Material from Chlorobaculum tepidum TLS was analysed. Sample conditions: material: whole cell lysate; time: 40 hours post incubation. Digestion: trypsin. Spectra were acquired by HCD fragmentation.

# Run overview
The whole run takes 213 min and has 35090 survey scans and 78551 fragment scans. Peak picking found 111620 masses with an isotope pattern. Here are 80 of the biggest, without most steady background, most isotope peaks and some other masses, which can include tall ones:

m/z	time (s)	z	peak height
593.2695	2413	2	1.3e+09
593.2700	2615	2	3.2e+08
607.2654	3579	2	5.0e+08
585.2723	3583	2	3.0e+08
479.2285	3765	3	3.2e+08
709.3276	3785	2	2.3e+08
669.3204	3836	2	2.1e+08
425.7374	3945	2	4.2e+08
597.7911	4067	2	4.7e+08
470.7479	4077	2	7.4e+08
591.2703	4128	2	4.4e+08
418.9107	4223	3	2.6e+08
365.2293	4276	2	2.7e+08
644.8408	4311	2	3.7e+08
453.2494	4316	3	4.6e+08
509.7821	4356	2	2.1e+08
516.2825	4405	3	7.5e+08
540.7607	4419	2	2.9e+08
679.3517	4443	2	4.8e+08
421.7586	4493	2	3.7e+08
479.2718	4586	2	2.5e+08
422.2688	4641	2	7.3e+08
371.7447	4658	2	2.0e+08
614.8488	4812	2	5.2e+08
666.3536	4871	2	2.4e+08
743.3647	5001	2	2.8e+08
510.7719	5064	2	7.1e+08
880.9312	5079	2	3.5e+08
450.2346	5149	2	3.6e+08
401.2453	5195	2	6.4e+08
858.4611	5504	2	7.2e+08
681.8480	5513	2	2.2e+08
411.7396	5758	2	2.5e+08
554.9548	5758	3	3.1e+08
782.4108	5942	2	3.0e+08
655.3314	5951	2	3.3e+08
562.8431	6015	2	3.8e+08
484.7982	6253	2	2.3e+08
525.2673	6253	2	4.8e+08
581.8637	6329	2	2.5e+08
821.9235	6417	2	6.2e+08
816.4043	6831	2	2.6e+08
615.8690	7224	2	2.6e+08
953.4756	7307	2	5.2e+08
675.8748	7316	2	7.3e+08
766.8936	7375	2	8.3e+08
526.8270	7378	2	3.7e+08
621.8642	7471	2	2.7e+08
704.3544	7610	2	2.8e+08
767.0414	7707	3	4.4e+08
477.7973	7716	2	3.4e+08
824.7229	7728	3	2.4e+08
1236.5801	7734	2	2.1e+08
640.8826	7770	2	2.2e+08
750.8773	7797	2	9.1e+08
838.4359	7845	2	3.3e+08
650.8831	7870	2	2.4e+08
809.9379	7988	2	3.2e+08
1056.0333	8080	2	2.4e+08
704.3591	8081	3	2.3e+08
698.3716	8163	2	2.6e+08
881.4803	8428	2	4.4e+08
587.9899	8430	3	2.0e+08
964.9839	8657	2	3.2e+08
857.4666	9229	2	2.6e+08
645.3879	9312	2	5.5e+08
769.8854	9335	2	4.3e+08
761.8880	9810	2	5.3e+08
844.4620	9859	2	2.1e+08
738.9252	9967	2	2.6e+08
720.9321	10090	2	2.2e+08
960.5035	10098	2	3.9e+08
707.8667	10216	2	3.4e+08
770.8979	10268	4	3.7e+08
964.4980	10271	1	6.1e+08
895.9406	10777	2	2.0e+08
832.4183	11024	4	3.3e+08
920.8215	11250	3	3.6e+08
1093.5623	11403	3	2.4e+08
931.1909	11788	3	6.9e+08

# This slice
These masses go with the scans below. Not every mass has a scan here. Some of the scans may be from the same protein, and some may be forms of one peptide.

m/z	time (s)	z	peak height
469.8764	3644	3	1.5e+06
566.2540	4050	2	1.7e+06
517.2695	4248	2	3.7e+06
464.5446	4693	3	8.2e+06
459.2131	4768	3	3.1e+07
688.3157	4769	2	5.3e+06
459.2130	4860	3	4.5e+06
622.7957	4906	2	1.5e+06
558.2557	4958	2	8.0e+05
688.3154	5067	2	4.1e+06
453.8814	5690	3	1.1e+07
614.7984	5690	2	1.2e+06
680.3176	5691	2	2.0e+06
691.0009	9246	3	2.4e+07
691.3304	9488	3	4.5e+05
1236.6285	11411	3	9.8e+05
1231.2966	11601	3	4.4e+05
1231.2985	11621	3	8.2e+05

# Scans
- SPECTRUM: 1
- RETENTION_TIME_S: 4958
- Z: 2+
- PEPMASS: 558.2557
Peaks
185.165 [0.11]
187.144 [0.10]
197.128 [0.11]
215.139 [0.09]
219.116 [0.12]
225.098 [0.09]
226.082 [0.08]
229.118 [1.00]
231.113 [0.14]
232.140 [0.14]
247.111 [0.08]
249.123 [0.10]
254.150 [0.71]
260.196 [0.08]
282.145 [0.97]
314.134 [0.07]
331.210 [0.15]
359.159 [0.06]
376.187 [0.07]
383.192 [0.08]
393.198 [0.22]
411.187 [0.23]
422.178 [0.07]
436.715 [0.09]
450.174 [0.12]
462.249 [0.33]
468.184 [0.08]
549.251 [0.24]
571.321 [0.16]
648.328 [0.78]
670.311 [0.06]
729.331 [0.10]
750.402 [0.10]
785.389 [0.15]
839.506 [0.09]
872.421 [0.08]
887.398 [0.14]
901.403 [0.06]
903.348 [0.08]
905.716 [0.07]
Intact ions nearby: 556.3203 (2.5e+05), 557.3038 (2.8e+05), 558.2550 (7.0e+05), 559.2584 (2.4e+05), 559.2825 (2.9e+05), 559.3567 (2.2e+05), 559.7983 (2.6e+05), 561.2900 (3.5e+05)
Possible peptides:
  ENSHWMVGR (confidence 99%)
From: Uncharacterized protein (CT1804, Q8KBI3)
Identified fragments: 226.082 b2-H2O; 232.140 y2; 331.210 y3; 393.198 y6^2+; 436.715 y7^2+; 450.174 b4-H2O; 462.249 y4; 468.184 b4; 549.251 parent-H2O^2+; 648.328 y5; 785.389 y6; 872.421 y7

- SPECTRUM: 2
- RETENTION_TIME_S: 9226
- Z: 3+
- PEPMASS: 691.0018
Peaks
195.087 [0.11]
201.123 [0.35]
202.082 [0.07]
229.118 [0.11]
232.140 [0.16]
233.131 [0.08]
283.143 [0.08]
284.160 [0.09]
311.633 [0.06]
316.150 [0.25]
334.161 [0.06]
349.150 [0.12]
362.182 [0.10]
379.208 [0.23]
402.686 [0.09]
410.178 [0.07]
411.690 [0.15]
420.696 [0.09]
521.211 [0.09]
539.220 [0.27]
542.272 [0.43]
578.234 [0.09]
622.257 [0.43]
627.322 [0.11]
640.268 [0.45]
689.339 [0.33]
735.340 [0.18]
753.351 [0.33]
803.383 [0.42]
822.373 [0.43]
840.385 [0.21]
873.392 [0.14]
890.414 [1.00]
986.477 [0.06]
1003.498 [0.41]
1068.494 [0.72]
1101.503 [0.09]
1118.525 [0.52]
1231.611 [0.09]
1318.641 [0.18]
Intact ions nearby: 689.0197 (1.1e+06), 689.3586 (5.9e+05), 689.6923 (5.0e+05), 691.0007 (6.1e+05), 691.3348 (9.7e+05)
Possible peptides:
  HGNTETISLDISNFYFGR (confidence 99%)
From: Uncharacterized protein (CT1804, Q8KBI3)
Identified fragments: 195.087 b2; 201.123 int IS; 202.082 int SN; 229.118 int LD; 232.140 y2; 311.633 b6-H2O^2+; 316.150 int SLD; 349.150 int SNF; 362.182 y3-NH3; 379.208 y3; 410.178 b4; 411.690 b8-H2O^2+; 420.696 b8^2+; 521.211 b5-H2O; 539.220 b5; 542.272 y4; 622.257 b6-H2O; 640.268 b6; 689.339 y5; 735.340 b7-H2O; 753.351 b7; 803.383 y6; 822.373 b8-H2O; 840.385 b8; 873.392 y7-NH3; 890.414 y7; 986.477 y8-NH3; 1003.498 y8; 1068.494 b10; 1101.503 y9-NH3; 1118.525 y9; 1231.611 y10; 1318.641 y11

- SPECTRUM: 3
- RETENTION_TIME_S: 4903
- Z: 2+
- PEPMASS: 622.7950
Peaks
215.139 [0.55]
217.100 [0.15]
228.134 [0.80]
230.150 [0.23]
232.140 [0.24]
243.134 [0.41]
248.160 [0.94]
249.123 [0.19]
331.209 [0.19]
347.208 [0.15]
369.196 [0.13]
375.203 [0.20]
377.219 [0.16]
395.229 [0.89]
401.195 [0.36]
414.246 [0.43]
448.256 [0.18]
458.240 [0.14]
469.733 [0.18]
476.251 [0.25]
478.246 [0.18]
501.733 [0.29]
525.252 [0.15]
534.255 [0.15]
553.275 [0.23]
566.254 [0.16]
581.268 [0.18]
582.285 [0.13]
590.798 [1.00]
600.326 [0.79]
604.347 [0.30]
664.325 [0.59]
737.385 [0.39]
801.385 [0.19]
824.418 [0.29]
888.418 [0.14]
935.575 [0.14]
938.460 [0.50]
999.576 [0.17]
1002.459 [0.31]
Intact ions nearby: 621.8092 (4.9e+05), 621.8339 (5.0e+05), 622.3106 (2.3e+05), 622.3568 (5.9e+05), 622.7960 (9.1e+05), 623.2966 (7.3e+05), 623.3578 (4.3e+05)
Possible peptides:
  LENSHWM(+15.99)VGR (confidence 98%)
From: Uncharacterized protein (CT1804, Q8KBI3)
Identified fragments: 215.139 a2; 232.140 y2; 243.134 b2; 331.209 y3; 369.196 y6-CH4SO^2+; 401.195 y6^2+; 414.246 y4-CH4SO; 469.733 y8-CH4SO^2+; 478.246 y4; 501.733 y8^2+; 534.255 y9-CH4SO^2+; 553.275 a5; 566.254 y9^2+; 581.268 b5; 590.798 parent-CH4SO^2+; 600.326 y5-CH4SO; 664.325 y5; 737.385 y6-CH4SO; 801.385 y6; 824.418 y7-CH4SO; 888.418 y7; 938.460 y8-CH4SO; 1002.459 y8

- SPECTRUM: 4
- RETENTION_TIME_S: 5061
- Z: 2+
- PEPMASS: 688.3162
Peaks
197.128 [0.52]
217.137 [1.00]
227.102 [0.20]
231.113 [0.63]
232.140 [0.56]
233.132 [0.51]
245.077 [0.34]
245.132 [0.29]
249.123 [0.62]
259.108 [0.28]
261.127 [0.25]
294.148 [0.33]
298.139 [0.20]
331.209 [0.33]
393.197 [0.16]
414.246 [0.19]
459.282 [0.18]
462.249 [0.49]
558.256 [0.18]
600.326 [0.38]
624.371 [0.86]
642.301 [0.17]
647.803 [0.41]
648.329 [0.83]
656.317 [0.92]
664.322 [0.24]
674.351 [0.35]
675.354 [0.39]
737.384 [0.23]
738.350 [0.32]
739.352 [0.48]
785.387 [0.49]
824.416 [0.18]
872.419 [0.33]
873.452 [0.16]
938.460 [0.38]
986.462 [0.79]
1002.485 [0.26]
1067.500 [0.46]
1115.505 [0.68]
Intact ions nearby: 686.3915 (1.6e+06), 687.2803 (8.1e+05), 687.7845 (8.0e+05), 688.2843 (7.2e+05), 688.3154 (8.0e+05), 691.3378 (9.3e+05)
Relative to scan 1, the neutral mass is about 260.12 Da heavier. Recurring here: scan 1's y2, y3, y4, y5, y6, y6^2+ and y7.
Possible peptides:
  M(+15.99)LENSHWMVGR (confidence 99%)
From: Uncharacterized protein (CT1804, Q8KBI3)
Identified fragments: 197.128 b2-CH4SO; 232.140 y2; 233.132 a2; 261.127 b2; 331.209 y3; 393.197 y6^2+; 462.249 y4; 558.256 y9^2+; 648.329 y5; 656.317 parent-CH4SO^2+; 785.387 y6; 872.419 y7; 986.462 y8; 1115.505 y9

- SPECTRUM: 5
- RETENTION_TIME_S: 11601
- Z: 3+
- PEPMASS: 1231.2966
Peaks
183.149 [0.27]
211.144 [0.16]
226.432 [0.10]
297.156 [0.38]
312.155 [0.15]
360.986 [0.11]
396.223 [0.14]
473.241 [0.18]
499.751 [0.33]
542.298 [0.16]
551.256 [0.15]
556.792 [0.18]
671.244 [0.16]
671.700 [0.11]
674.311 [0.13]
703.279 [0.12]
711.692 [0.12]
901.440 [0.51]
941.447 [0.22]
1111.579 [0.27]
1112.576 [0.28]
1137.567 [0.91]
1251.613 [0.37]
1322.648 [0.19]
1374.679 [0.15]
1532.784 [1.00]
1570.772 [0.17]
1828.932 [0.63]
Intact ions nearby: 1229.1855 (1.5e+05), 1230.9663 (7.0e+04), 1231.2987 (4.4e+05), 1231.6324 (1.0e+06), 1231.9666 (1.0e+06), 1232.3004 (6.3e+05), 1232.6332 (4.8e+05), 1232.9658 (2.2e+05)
Possible peptides:
  LPLNSFDNPIFDLTLYPAQPLANPVYNINFDR (confidence 90%)
From: Uncharacterized protein (CT1804, Q8KBI3)
Identified fragments: 183.149 a2; 211.144 b2; 297.156 int PAQ; 396.223 int PLAN; 473.241 int PIFD; 551.256 y4; 674.311 int PLNSFD; 901.440 b8; 941.447 y7; 1111.579 b10; 1112.576 b10 isotope; 1137.567 y9; 1251.613 y10; 1322.648 y11; 1532.784 y13; 1570.772 b14-NH3; 1828.932 y16

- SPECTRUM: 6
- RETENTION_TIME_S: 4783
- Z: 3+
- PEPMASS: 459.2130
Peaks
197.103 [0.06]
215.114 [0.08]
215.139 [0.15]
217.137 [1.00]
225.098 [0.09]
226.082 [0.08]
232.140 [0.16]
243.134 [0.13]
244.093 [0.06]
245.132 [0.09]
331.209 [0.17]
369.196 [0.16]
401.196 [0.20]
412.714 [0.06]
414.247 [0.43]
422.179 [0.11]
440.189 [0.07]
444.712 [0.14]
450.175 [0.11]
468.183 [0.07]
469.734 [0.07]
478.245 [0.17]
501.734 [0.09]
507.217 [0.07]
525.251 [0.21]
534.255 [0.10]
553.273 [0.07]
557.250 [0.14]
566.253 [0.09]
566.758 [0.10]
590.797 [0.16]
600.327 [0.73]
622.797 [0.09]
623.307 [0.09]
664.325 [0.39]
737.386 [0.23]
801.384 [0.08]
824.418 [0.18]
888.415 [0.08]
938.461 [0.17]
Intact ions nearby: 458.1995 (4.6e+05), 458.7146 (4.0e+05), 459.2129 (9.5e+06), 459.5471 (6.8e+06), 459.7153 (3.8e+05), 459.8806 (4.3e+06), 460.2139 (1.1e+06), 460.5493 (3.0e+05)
Compared with scan 3, the neutral mass is about 131.04 Da heavier. Recurring here: scan 3's y3, y4, y5, y6, y6^2+, y7, y8^2+ and y9^2+.
Possible peptides:
  MLENSHWM(+15.99)VGR (confidence 99%)
From: Uncharacterized protein (CT1804, Q8KBI3)
Identified fragments: 197.103 int SH-CO; 215.114 y2-NH3; 215.139 int LE-CO; 217.137 a2; 225.098 int SH; 226.082 int EN-H2O; 232.140 y2; 243.134 int LE; 244.093 int EN; 245.132 b2; 331.209 y3; 369.196 y6-CH4SO^2+; 401.196 y6^2+; 412.714 y7-CH4SO^2+; 414.247 y4-CH4SO; 444.712 y7^2+; 468.183 int ENSH; 469.734 y8-CH4SO^2+; 478.245 y4; 501.734 y8^2+; 534.255 y9-CH4SO^2+; 557.250 y9-H2O^2+; 566.253 y9^2+; 566.758 y9^2+ isotope; 590.797 y10-CH4SO^2+; 600.327 y5-CH4SO; 622.797 y10^2+; 664.325 y5; 737.386 y6-CH4SO; 801.384 y6; 824.418 y7-CH4SO; 888.415 y7; 938.461 y8-CH4SO

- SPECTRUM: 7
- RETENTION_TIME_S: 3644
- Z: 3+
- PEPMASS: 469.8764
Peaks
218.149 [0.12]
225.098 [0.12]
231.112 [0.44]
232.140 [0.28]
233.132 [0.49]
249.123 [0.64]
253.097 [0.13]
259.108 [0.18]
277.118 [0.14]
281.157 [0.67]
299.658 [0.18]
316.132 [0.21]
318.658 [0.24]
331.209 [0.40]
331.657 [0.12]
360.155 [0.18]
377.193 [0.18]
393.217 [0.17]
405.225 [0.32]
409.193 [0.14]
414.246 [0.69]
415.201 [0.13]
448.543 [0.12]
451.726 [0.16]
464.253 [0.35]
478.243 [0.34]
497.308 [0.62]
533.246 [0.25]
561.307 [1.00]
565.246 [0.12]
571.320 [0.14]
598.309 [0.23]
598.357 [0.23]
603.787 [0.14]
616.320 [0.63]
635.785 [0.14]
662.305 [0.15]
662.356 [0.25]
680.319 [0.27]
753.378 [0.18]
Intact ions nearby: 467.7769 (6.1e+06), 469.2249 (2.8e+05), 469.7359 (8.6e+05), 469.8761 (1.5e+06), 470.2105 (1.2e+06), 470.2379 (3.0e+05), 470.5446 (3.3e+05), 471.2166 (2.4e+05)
Possible peptides:
  M(+15.99)LENSHW(+31.99)MVGR (confidence 20%)
  M(+15.99)LENSHWM(+31.99)VGR (confidence 15%)
From: Uncharacterized protein (CT1804, Q8KBI3), if the peptide is right
Identified fragments for the leading candidate: 232.140 y2; 233.132 a2; 331.209 y3; 409.193 y6^2+; 448.543 parent-CH4SO^3+; 565.246 y9-H2O^2+; 680.319 y5

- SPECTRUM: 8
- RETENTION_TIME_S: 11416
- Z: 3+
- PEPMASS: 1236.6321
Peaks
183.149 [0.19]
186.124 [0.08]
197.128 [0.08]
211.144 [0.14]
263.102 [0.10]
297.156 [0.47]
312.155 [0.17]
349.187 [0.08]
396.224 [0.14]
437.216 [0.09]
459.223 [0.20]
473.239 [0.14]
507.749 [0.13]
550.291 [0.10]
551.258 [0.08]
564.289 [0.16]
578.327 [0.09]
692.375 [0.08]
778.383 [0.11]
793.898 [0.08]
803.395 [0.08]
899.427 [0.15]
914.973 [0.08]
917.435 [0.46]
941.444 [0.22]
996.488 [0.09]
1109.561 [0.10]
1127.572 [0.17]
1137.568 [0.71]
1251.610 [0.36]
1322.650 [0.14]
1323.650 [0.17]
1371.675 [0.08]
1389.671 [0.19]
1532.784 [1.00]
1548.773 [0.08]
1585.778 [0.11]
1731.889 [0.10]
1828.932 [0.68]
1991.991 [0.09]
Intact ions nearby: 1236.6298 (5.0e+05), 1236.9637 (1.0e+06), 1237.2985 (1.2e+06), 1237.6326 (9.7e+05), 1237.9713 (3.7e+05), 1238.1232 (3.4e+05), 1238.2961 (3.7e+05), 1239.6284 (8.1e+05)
Possible peptides: no peptide assigned

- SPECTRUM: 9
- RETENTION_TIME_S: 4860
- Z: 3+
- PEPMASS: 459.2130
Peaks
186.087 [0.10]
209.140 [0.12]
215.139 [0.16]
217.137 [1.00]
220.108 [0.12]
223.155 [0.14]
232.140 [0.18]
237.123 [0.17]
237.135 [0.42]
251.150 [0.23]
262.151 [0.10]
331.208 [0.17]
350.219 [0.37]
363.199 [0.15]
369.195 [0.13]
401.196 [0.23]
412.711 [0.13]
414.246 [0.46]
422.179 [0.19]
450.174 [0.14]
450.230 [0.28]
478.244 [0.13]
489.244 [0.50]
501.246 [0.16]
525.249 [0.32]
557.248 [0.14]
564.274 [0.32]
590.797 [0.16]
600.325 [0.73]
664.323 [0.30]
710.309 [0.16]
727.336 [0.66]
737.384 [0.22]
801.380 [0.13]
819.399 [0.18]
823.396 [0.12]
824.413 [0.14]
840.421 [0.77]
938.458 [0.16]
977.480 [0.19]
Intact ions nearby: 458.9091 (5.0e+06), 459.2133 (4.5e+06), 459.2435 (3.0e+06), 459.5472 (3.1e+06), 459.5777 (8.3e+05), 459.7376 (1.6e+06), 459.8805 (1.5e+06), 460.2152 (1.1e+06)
The same precursor as scan 6. The peaks in common include that scan's y2, y3, y4, y5, y6 and y6^2+.
Possible peptides:
  MLENSHWM(+15.99)VGR (confidence 99%)
From: Uncharacterized protein (CT1804, Q8KBI3)
Identified fragments: 217.137 a2; 232.140 y2; 331.208 y3; 369.195 y6-CH4SO^2+; 401.196 y6^2+; 414.246 y4-CH4SO; 478.244 y4; 600.325 y5-CH4SO; 664.323 y5; 737.384 y6-CH4SO; 801.380 y6; 824.413 y7-CH4SO; 938.458 y8-CH4SO

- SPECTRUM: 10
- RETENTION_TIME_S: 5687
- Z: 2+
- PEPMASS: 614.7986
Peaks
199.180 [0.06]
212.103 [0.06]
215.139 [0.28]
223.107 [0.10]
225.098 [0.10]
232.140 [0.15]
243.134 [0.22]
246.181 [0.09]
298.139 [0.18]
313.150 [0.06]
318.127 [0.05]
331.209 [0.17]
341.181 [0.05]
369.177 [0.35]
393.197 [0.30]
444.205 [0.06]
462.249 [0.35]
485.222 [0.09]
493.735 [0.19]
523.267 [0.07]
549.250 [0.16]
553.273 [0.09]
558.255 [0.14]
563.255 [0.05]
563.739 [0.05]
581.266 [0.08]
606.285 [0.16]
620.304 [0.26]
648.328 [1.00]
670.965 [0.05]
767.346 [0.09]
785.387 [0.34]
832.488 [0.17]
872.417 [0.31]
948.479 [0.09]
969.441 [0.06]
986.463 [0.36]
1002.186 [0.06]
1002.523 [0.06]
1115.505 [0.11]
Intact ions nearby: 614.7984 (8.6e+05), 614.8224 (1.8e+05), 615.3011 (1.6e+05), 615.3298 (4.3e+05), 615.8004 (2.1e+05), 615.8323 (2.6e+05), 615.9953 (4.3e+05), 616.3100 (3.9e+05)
Compared with scan 3, this peptide measures about 15.99 Da lighter. The peaks in common include scan 3's b2, b5, y2 and y3. Shifted by that mass, divided by the ion's charge: that scan's y4 to 462.249, y5 to 648.328, y6 to 785.387, y6^2+ to 393.197, y7 to 872.417.
Possible peptides:
  LENSHWMVGR (confidence 99%)
From: Uncharacterized protein (CT1804, Q8KBI3)
Identified fragments: 215.139 a2; 225.098 int SH; 232.140 y2; 243.134 b2; 318.127 int WM; 331.209 y3; 393.197 y6^2+; 444.205 b4; 462.249 y4; 485.222 y8-NH3^2+; 493.735 y8^2+; 549.250 y9-H2O^2+; 553.273 a5; 558.255 y9^2+; 563.255 b5-H2O; 581.266 b5; 606.285 parent-NH3^2+; 648.328 y5; 767.346 b6; 785.387 y6; 872.417 y7; 969.441 y8-NH3; 986.463 y8; 1115.505 y9

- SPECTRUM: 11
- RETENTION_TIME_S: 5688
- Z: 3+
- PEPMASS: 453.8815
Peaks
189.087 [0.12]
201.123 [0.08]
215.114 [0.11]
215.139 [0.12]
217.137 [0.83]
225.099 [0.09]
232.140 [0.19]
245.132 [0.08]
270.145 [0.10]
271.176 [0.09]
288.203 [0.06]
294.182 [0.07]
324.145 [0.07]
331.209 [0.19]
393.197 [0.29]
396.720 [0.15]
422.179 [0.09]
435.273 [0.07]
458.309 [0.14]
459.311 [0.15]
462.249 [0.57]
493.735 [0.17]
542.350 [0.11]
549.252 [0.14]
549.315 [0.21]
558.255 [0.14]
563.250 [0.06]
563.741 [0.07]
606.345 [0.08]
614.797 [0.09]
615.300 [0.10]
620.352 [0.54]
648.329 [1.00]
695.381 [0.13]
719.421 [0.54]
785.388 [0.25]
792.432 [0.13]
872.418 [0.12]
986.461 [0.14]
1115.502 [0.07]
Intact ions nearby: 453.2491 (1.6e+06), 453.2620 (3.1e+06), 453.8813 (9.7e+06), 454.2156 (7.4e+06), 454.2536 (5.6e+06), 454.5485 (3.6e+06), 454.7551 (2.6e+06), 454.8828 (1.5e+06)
Relative to scan 6, this peptide measures about 15.99 Da lighter. Recurring here: that scan's b2, y2 and y3. Moved by the same mass, divided by the ion's charge: scan 6's y4 to 462.249, y5 to 648.329, y6 to 785.388, y6^2+ to 393.197, y7 to 872.418.
Possible peptides:
  MLENSHWMVGR (confidence 99%)
From: Uncharacterized protein (CT1804, Q8KBI3)
Identified fragments: 215.114 y2-NH3; 217.137 a2; 225.099 int SH; 232.140 y2; 245.132 b2; 324.145 int HW; 331.209 y3; 393.197 y6^2+; 462.249 y4; 493.735 y8^2+; 549.252 y9-H2O^2+; 558.255 y9^2+; 614.797 y10^2+; 615.300 y10^2+ isotope; 648.329 y5; 785.388 y6; 872.418 y7; 986.461 y8; 1115.502 y9
Apparently also in the isolation window: STVANFLR (2+, m/z 454.25): 189.087 b2; 288.203 y2; 435.273 y3; 549.315 y4; 620.352 y5; 719.421 y6

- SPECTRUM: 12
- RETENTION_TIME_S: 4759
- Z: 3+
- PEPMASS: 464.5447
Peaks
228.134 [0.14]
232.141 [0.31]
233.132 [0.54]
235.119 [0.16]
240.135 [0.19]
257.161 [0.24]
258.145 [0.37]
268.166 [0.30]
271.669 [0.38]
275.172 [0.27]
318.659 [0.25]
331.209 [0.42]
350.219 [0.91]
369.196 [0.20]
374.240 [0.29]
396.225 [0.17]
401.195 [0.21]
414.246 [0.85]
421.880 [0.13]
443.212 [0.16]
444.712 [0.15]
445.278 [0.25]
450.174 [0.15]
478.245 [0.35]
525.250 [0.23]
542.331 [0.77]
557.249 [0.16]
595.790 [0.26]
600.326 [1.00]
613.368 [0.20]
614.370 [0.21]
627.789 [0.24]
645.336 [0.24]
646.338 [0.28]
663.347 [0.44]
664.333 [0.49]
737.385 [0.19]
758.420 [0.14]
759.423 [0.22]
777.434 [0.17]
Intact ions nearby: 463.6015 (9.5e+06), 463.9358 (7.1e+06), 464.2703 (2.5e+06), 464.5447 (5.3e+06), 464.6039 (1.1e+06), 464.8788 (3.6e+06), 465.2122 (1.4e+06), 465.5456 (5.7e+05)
Relative to scan 4, this peptide measures about 15.99 Da heavier. Recurring here: scan 4's y2 and y3. Moved by the same mass, divided by the ion's charge: scan 4's y4 to 478.245, y6^2+ to 401.195.
Possible peptides:
  M(+15.99)LENSHWM(+15.99)VGR (confidence 99%)
From: Uncharacterized protein (CT1804, Q8KBI3)
Identified fragments: 232.141 y2; 233.132 a2; 331.209 y3; 369.196 y6-CH4SO^2+; 401.195 y6^2+; 414.246 y4-CH4SO; 443.212 parent-CH4SO^3+; 444.712 y7^2+; 478.245 y4; 557.249 y9-H2O^2+; 600.326 y5-CH4SO; 737.385 y6-CH4SO

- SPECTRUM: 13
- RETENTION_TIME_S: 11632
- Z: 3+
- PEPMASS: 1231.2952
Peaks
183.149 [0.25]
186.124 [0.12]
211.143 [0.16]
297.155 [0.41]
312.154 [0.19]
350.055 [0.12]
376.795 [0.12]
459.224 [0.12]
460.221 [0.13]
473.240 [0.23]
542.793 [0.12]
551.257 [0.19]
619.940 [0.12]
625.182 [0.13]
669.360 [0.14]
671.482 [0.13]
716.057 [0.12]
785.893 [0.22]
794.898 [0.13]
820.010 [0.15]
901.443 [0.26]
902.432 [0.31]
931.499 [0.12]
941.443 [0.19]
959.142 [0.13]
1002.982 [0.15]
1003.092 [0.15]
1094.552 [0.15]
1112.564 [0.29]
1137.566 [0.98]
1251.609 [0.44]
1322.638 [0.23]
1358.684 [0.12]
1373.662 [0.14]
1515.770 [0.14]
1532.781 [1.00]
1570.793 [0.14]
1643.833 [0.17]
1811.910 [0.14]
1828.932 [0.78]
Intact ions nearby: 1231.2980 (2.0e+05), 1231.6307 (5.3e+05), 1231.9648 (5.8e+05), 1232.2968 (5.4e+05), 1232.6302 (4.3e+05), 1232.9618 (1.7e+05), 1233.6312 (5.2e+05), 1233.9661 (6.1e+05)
The same precursor as scan 5. Shared peaks include scan 5's b8, y4, y7, y9, y10, y11, y13 and y16.
Possible peptides:
  LPLNSFDNPIFDLTLYPAQPLANPVYNINFDR (confidence 90%)
From: Uncharacterized protein (CT1804, Q8KBI3)
Identified fragments: 183.149 a2; 211.143 b2; 297.155 int PAQ; 460.221 int YPAQ; 473.240 int PIFD; 551.257 y4; 901.443 b8; 941.443 y7; 1094.552 b10-NH3; 1137.566 y9; 1251.609 y10; 1322.638 y11; 1373.662 b12; 1515.770 y13-NH3; 1532.781 y13; 1811.910 y16-NH3; 1828.932 y16

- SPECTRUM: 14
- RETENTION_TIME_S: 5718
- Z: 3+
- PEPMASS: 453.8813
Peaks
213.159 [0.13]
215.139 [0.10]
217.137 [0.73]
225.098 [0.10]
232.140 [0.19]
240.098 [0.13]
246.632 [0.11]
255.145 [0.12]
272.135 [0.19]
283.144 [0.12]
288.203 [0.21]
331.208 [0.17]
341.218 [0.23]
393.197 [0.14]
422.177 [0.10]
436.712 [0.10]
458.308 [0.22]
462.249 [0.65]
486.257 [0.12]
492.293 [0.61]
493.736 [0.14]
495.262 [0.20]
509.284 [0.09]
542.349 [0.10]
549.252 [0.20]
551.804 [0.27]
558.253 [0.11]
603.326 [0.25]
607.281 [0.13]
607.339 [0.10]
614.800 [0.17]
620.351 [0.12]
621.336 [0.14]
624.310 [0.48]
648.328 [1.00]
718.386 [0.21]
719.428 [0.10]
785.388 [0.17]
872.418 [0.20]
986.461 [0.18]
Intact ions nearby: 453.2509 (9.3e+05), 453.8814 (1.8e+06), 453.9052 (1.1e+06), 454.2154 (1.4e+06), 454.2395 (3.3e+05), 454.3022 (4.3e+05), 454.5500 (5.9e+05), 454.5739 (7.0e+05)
The same precursor as scan 11. Recurring here: scan 11's y5, y6, y6^2+, y7, y8, y8^2+, y9^2+ and y10^2+.
Possible peptides:
  MLENSHWMVGR (confidence 99%)
From: Uncharacterized protein (CT1804, Q8KBI3)
Identified fragments: 217.137 a2; 225.098 int SH; 232.140 y2; 331.208 y3; 393.197 y6^2+; 436.712 y7^2+; 462.249 y4; 493.736 y8^2+; 549.252 y9-H2O^2+; 558.253 y9^2+; 614.800 y10^2+; 648.328 y5; 785.388 y6; 872.418 y7; 986.461 y8

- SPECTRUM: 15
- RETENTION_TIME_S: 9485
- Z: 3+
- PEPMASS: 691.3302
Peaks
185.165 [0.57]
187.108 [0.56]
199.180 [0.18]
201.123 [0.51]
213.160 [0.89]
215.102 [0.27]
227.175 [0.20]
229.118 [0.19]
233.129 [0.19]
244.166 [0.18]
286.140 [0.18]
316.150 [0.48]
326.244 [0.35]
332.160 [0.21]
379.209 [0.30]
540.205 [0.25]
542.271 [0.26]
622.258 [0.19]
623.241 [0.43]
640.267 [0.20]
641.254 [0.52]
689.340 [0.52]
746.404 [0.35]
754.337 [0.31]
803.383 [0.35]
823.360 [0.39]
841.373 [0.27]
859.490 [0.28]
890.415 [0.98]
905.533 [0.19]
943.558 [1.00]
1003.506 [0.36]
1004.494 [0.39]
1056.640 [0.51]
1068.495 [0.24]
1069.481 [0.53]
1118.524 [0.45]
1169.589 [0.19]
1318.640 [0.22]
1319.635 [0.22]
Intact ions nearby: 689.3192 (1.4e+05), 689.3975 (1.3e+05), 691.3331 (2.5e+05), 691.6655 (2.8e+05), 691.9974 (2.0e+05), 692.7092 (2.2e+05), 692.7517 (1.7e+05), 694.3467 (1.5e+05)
Compared with scan 2, this peptide measures about 0.99 Da heavier. Shared peaks include scan 2's y3, y4, y5, y6, y7, y8, y9 and y11. Moved by the same mass: that scan's b5 to 540.205, b6 to 641.254, b7 to 754.337, b8 to 841.373, b10 to 1069.481.
Possible peptides:
  HGN(+0.98)TETISLDISNFYFGR (confidence 90%)
From: Uncharacterized protein (CT1804, Q8KBI3)
Identified fragments: 201.123 int IS; 229.118 int LD; 316.150 int SLD; 379.209 y3; 540.205 b5; 542.271 y4; 623.241 b6-H2O; 641.254 b6; 689.340 y5; 754.337 b7; 803.383 y6; 823.360 b8-H2O; 841.373 b8; 890.415 y7; 1003.506 y8; 1069.481 b10; 1118.524 y9; 1318.640 y11; 1319.635 y11 isotope

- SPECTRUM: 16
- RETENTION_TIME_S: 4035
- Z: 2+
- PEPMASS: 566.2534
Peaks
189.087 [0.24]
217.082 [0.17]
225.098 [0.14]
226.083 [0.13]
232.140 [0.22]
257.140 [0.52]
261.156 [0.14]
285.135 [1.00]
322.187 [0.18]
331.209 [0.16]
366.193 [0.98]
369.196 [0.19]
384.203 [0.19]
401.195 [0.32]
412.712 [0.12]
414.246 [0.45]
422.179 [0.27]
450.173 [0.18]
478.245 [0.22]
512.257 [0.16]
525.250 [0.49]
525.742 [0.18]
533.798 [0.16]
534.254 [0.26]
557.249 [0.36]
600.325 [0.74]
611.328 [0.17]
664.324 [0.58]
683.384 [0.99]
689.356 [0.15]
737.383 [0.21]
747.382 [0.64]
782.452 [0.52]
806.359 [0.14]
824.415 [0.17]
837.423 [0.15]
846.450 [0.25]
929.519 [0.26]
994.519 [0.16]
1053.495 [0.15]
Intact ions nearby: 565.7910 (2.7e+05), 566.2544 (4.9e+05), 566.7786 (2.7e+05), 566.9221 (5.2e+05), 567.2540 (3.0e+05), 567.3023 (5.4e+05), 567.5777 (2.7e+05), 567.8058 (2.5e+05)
Against scan 1, the neutral mass is about 16.00 Da heavier. Shared peaks include scan 1's y2 and y3. Moved by the same mass, divided by the ion's charge: scan 1's y4 to 478.245, y5 to 664.324, y6^2+ to 401.195.
Possible peptides:
  ENSHWM(+15.99)VGR (confidence 99%)
From: Uncharacterized protein (CT1804, Q8KBI3)
Identified fragments: 226.083 b2-H2O; 232.140 y2; 331.209 y3; 369.196 y6-CH4SO^2+; 401.195 y6^2+; 414.246 y4-CH4SO; 450.173 b4-H2O; 478.245 y4; 534.254 parent-CH4SO^2+; 557.249 parent-H2O^2+; 600.325 y5-CH4SO; 664.324 y5; 737.383 y6-CH4SO; 824.415 y7-CH4SO

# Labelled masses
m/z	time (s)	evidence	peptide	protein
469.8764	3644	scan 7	M(+15.99)LENSHW(+31.99)MVGR (only a guess)	Uncharacterized protein (Q8KBI3), if the peptide is right
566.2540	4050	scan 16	ENSHWM(+15.99)VGR	Uncharacterized protein (Q8KBI3)
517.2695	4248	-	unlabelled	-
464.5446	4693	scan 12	M(+15.99)LENSHWM(+15.99)VGR	Uncharacterized protein (Q8KBI3)
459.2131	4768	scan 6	MLENSHWM(+15.99)VGR	Uncharacterized protein (Q8KBI3)
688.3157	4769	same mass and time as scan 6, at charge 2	MLENSHWM(+15.99)VGR	Uncharacterized protein (Q8KBI3)
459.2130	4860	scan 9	MLENSHWM(+15.99)VGR	Uncharacterized protein (Q8KBI3)
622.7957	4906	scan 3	LENSHWM(+15.99)VGR	Uncharacterized protein (Q8KBI3)
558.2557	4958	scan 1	ENSHWMVGR	Uncharacterized protein (Q8KBI3)
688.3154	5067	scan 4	M(+15.99)LENSHWMVGR	Uncharacterized protein (Q8KBI3)
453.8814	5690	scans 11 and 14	MLENSHWMVGR	Uncharacterized protein (Q8KBI3)
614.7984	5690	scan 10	LENSHWMVGR	Uncharacterized protein (Q8KBI3)
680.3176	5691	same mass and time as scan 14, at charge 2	MLENSHWMVGR	Uncharacterized protein (Q8KBI3)
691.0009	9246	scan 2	HGNTETISLDISNFYFGR	Uncharacterized protein (Q8KBI3)
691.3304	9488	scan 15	HGN(+0.98)TETISLDISNFYFGR	Uncharacterized protein (Q8KBI3)
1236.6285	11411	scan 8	unlabelled	-
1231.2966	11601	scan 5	LPLNSFDNPIFDLTLYPAQPLANPVYNINFDR	Uncharacterized protein (Q8KBI3)
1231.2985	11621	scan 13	LPLNSFDNPIFDLTLYPAQPLANPVYNINFDR	Uncharacterized protein (Q8KBI3)

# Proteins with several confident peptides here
- Scans 1, 2, 3, 4, 5, 6, 9, 10, 11, 12, 13, 14, 15 and 16: 5 peptides of Uncharacterized protein (CT1804, Q8KBI3). These scans cover residues 110-170 of its 386 residues. Scan 7 may belong here too.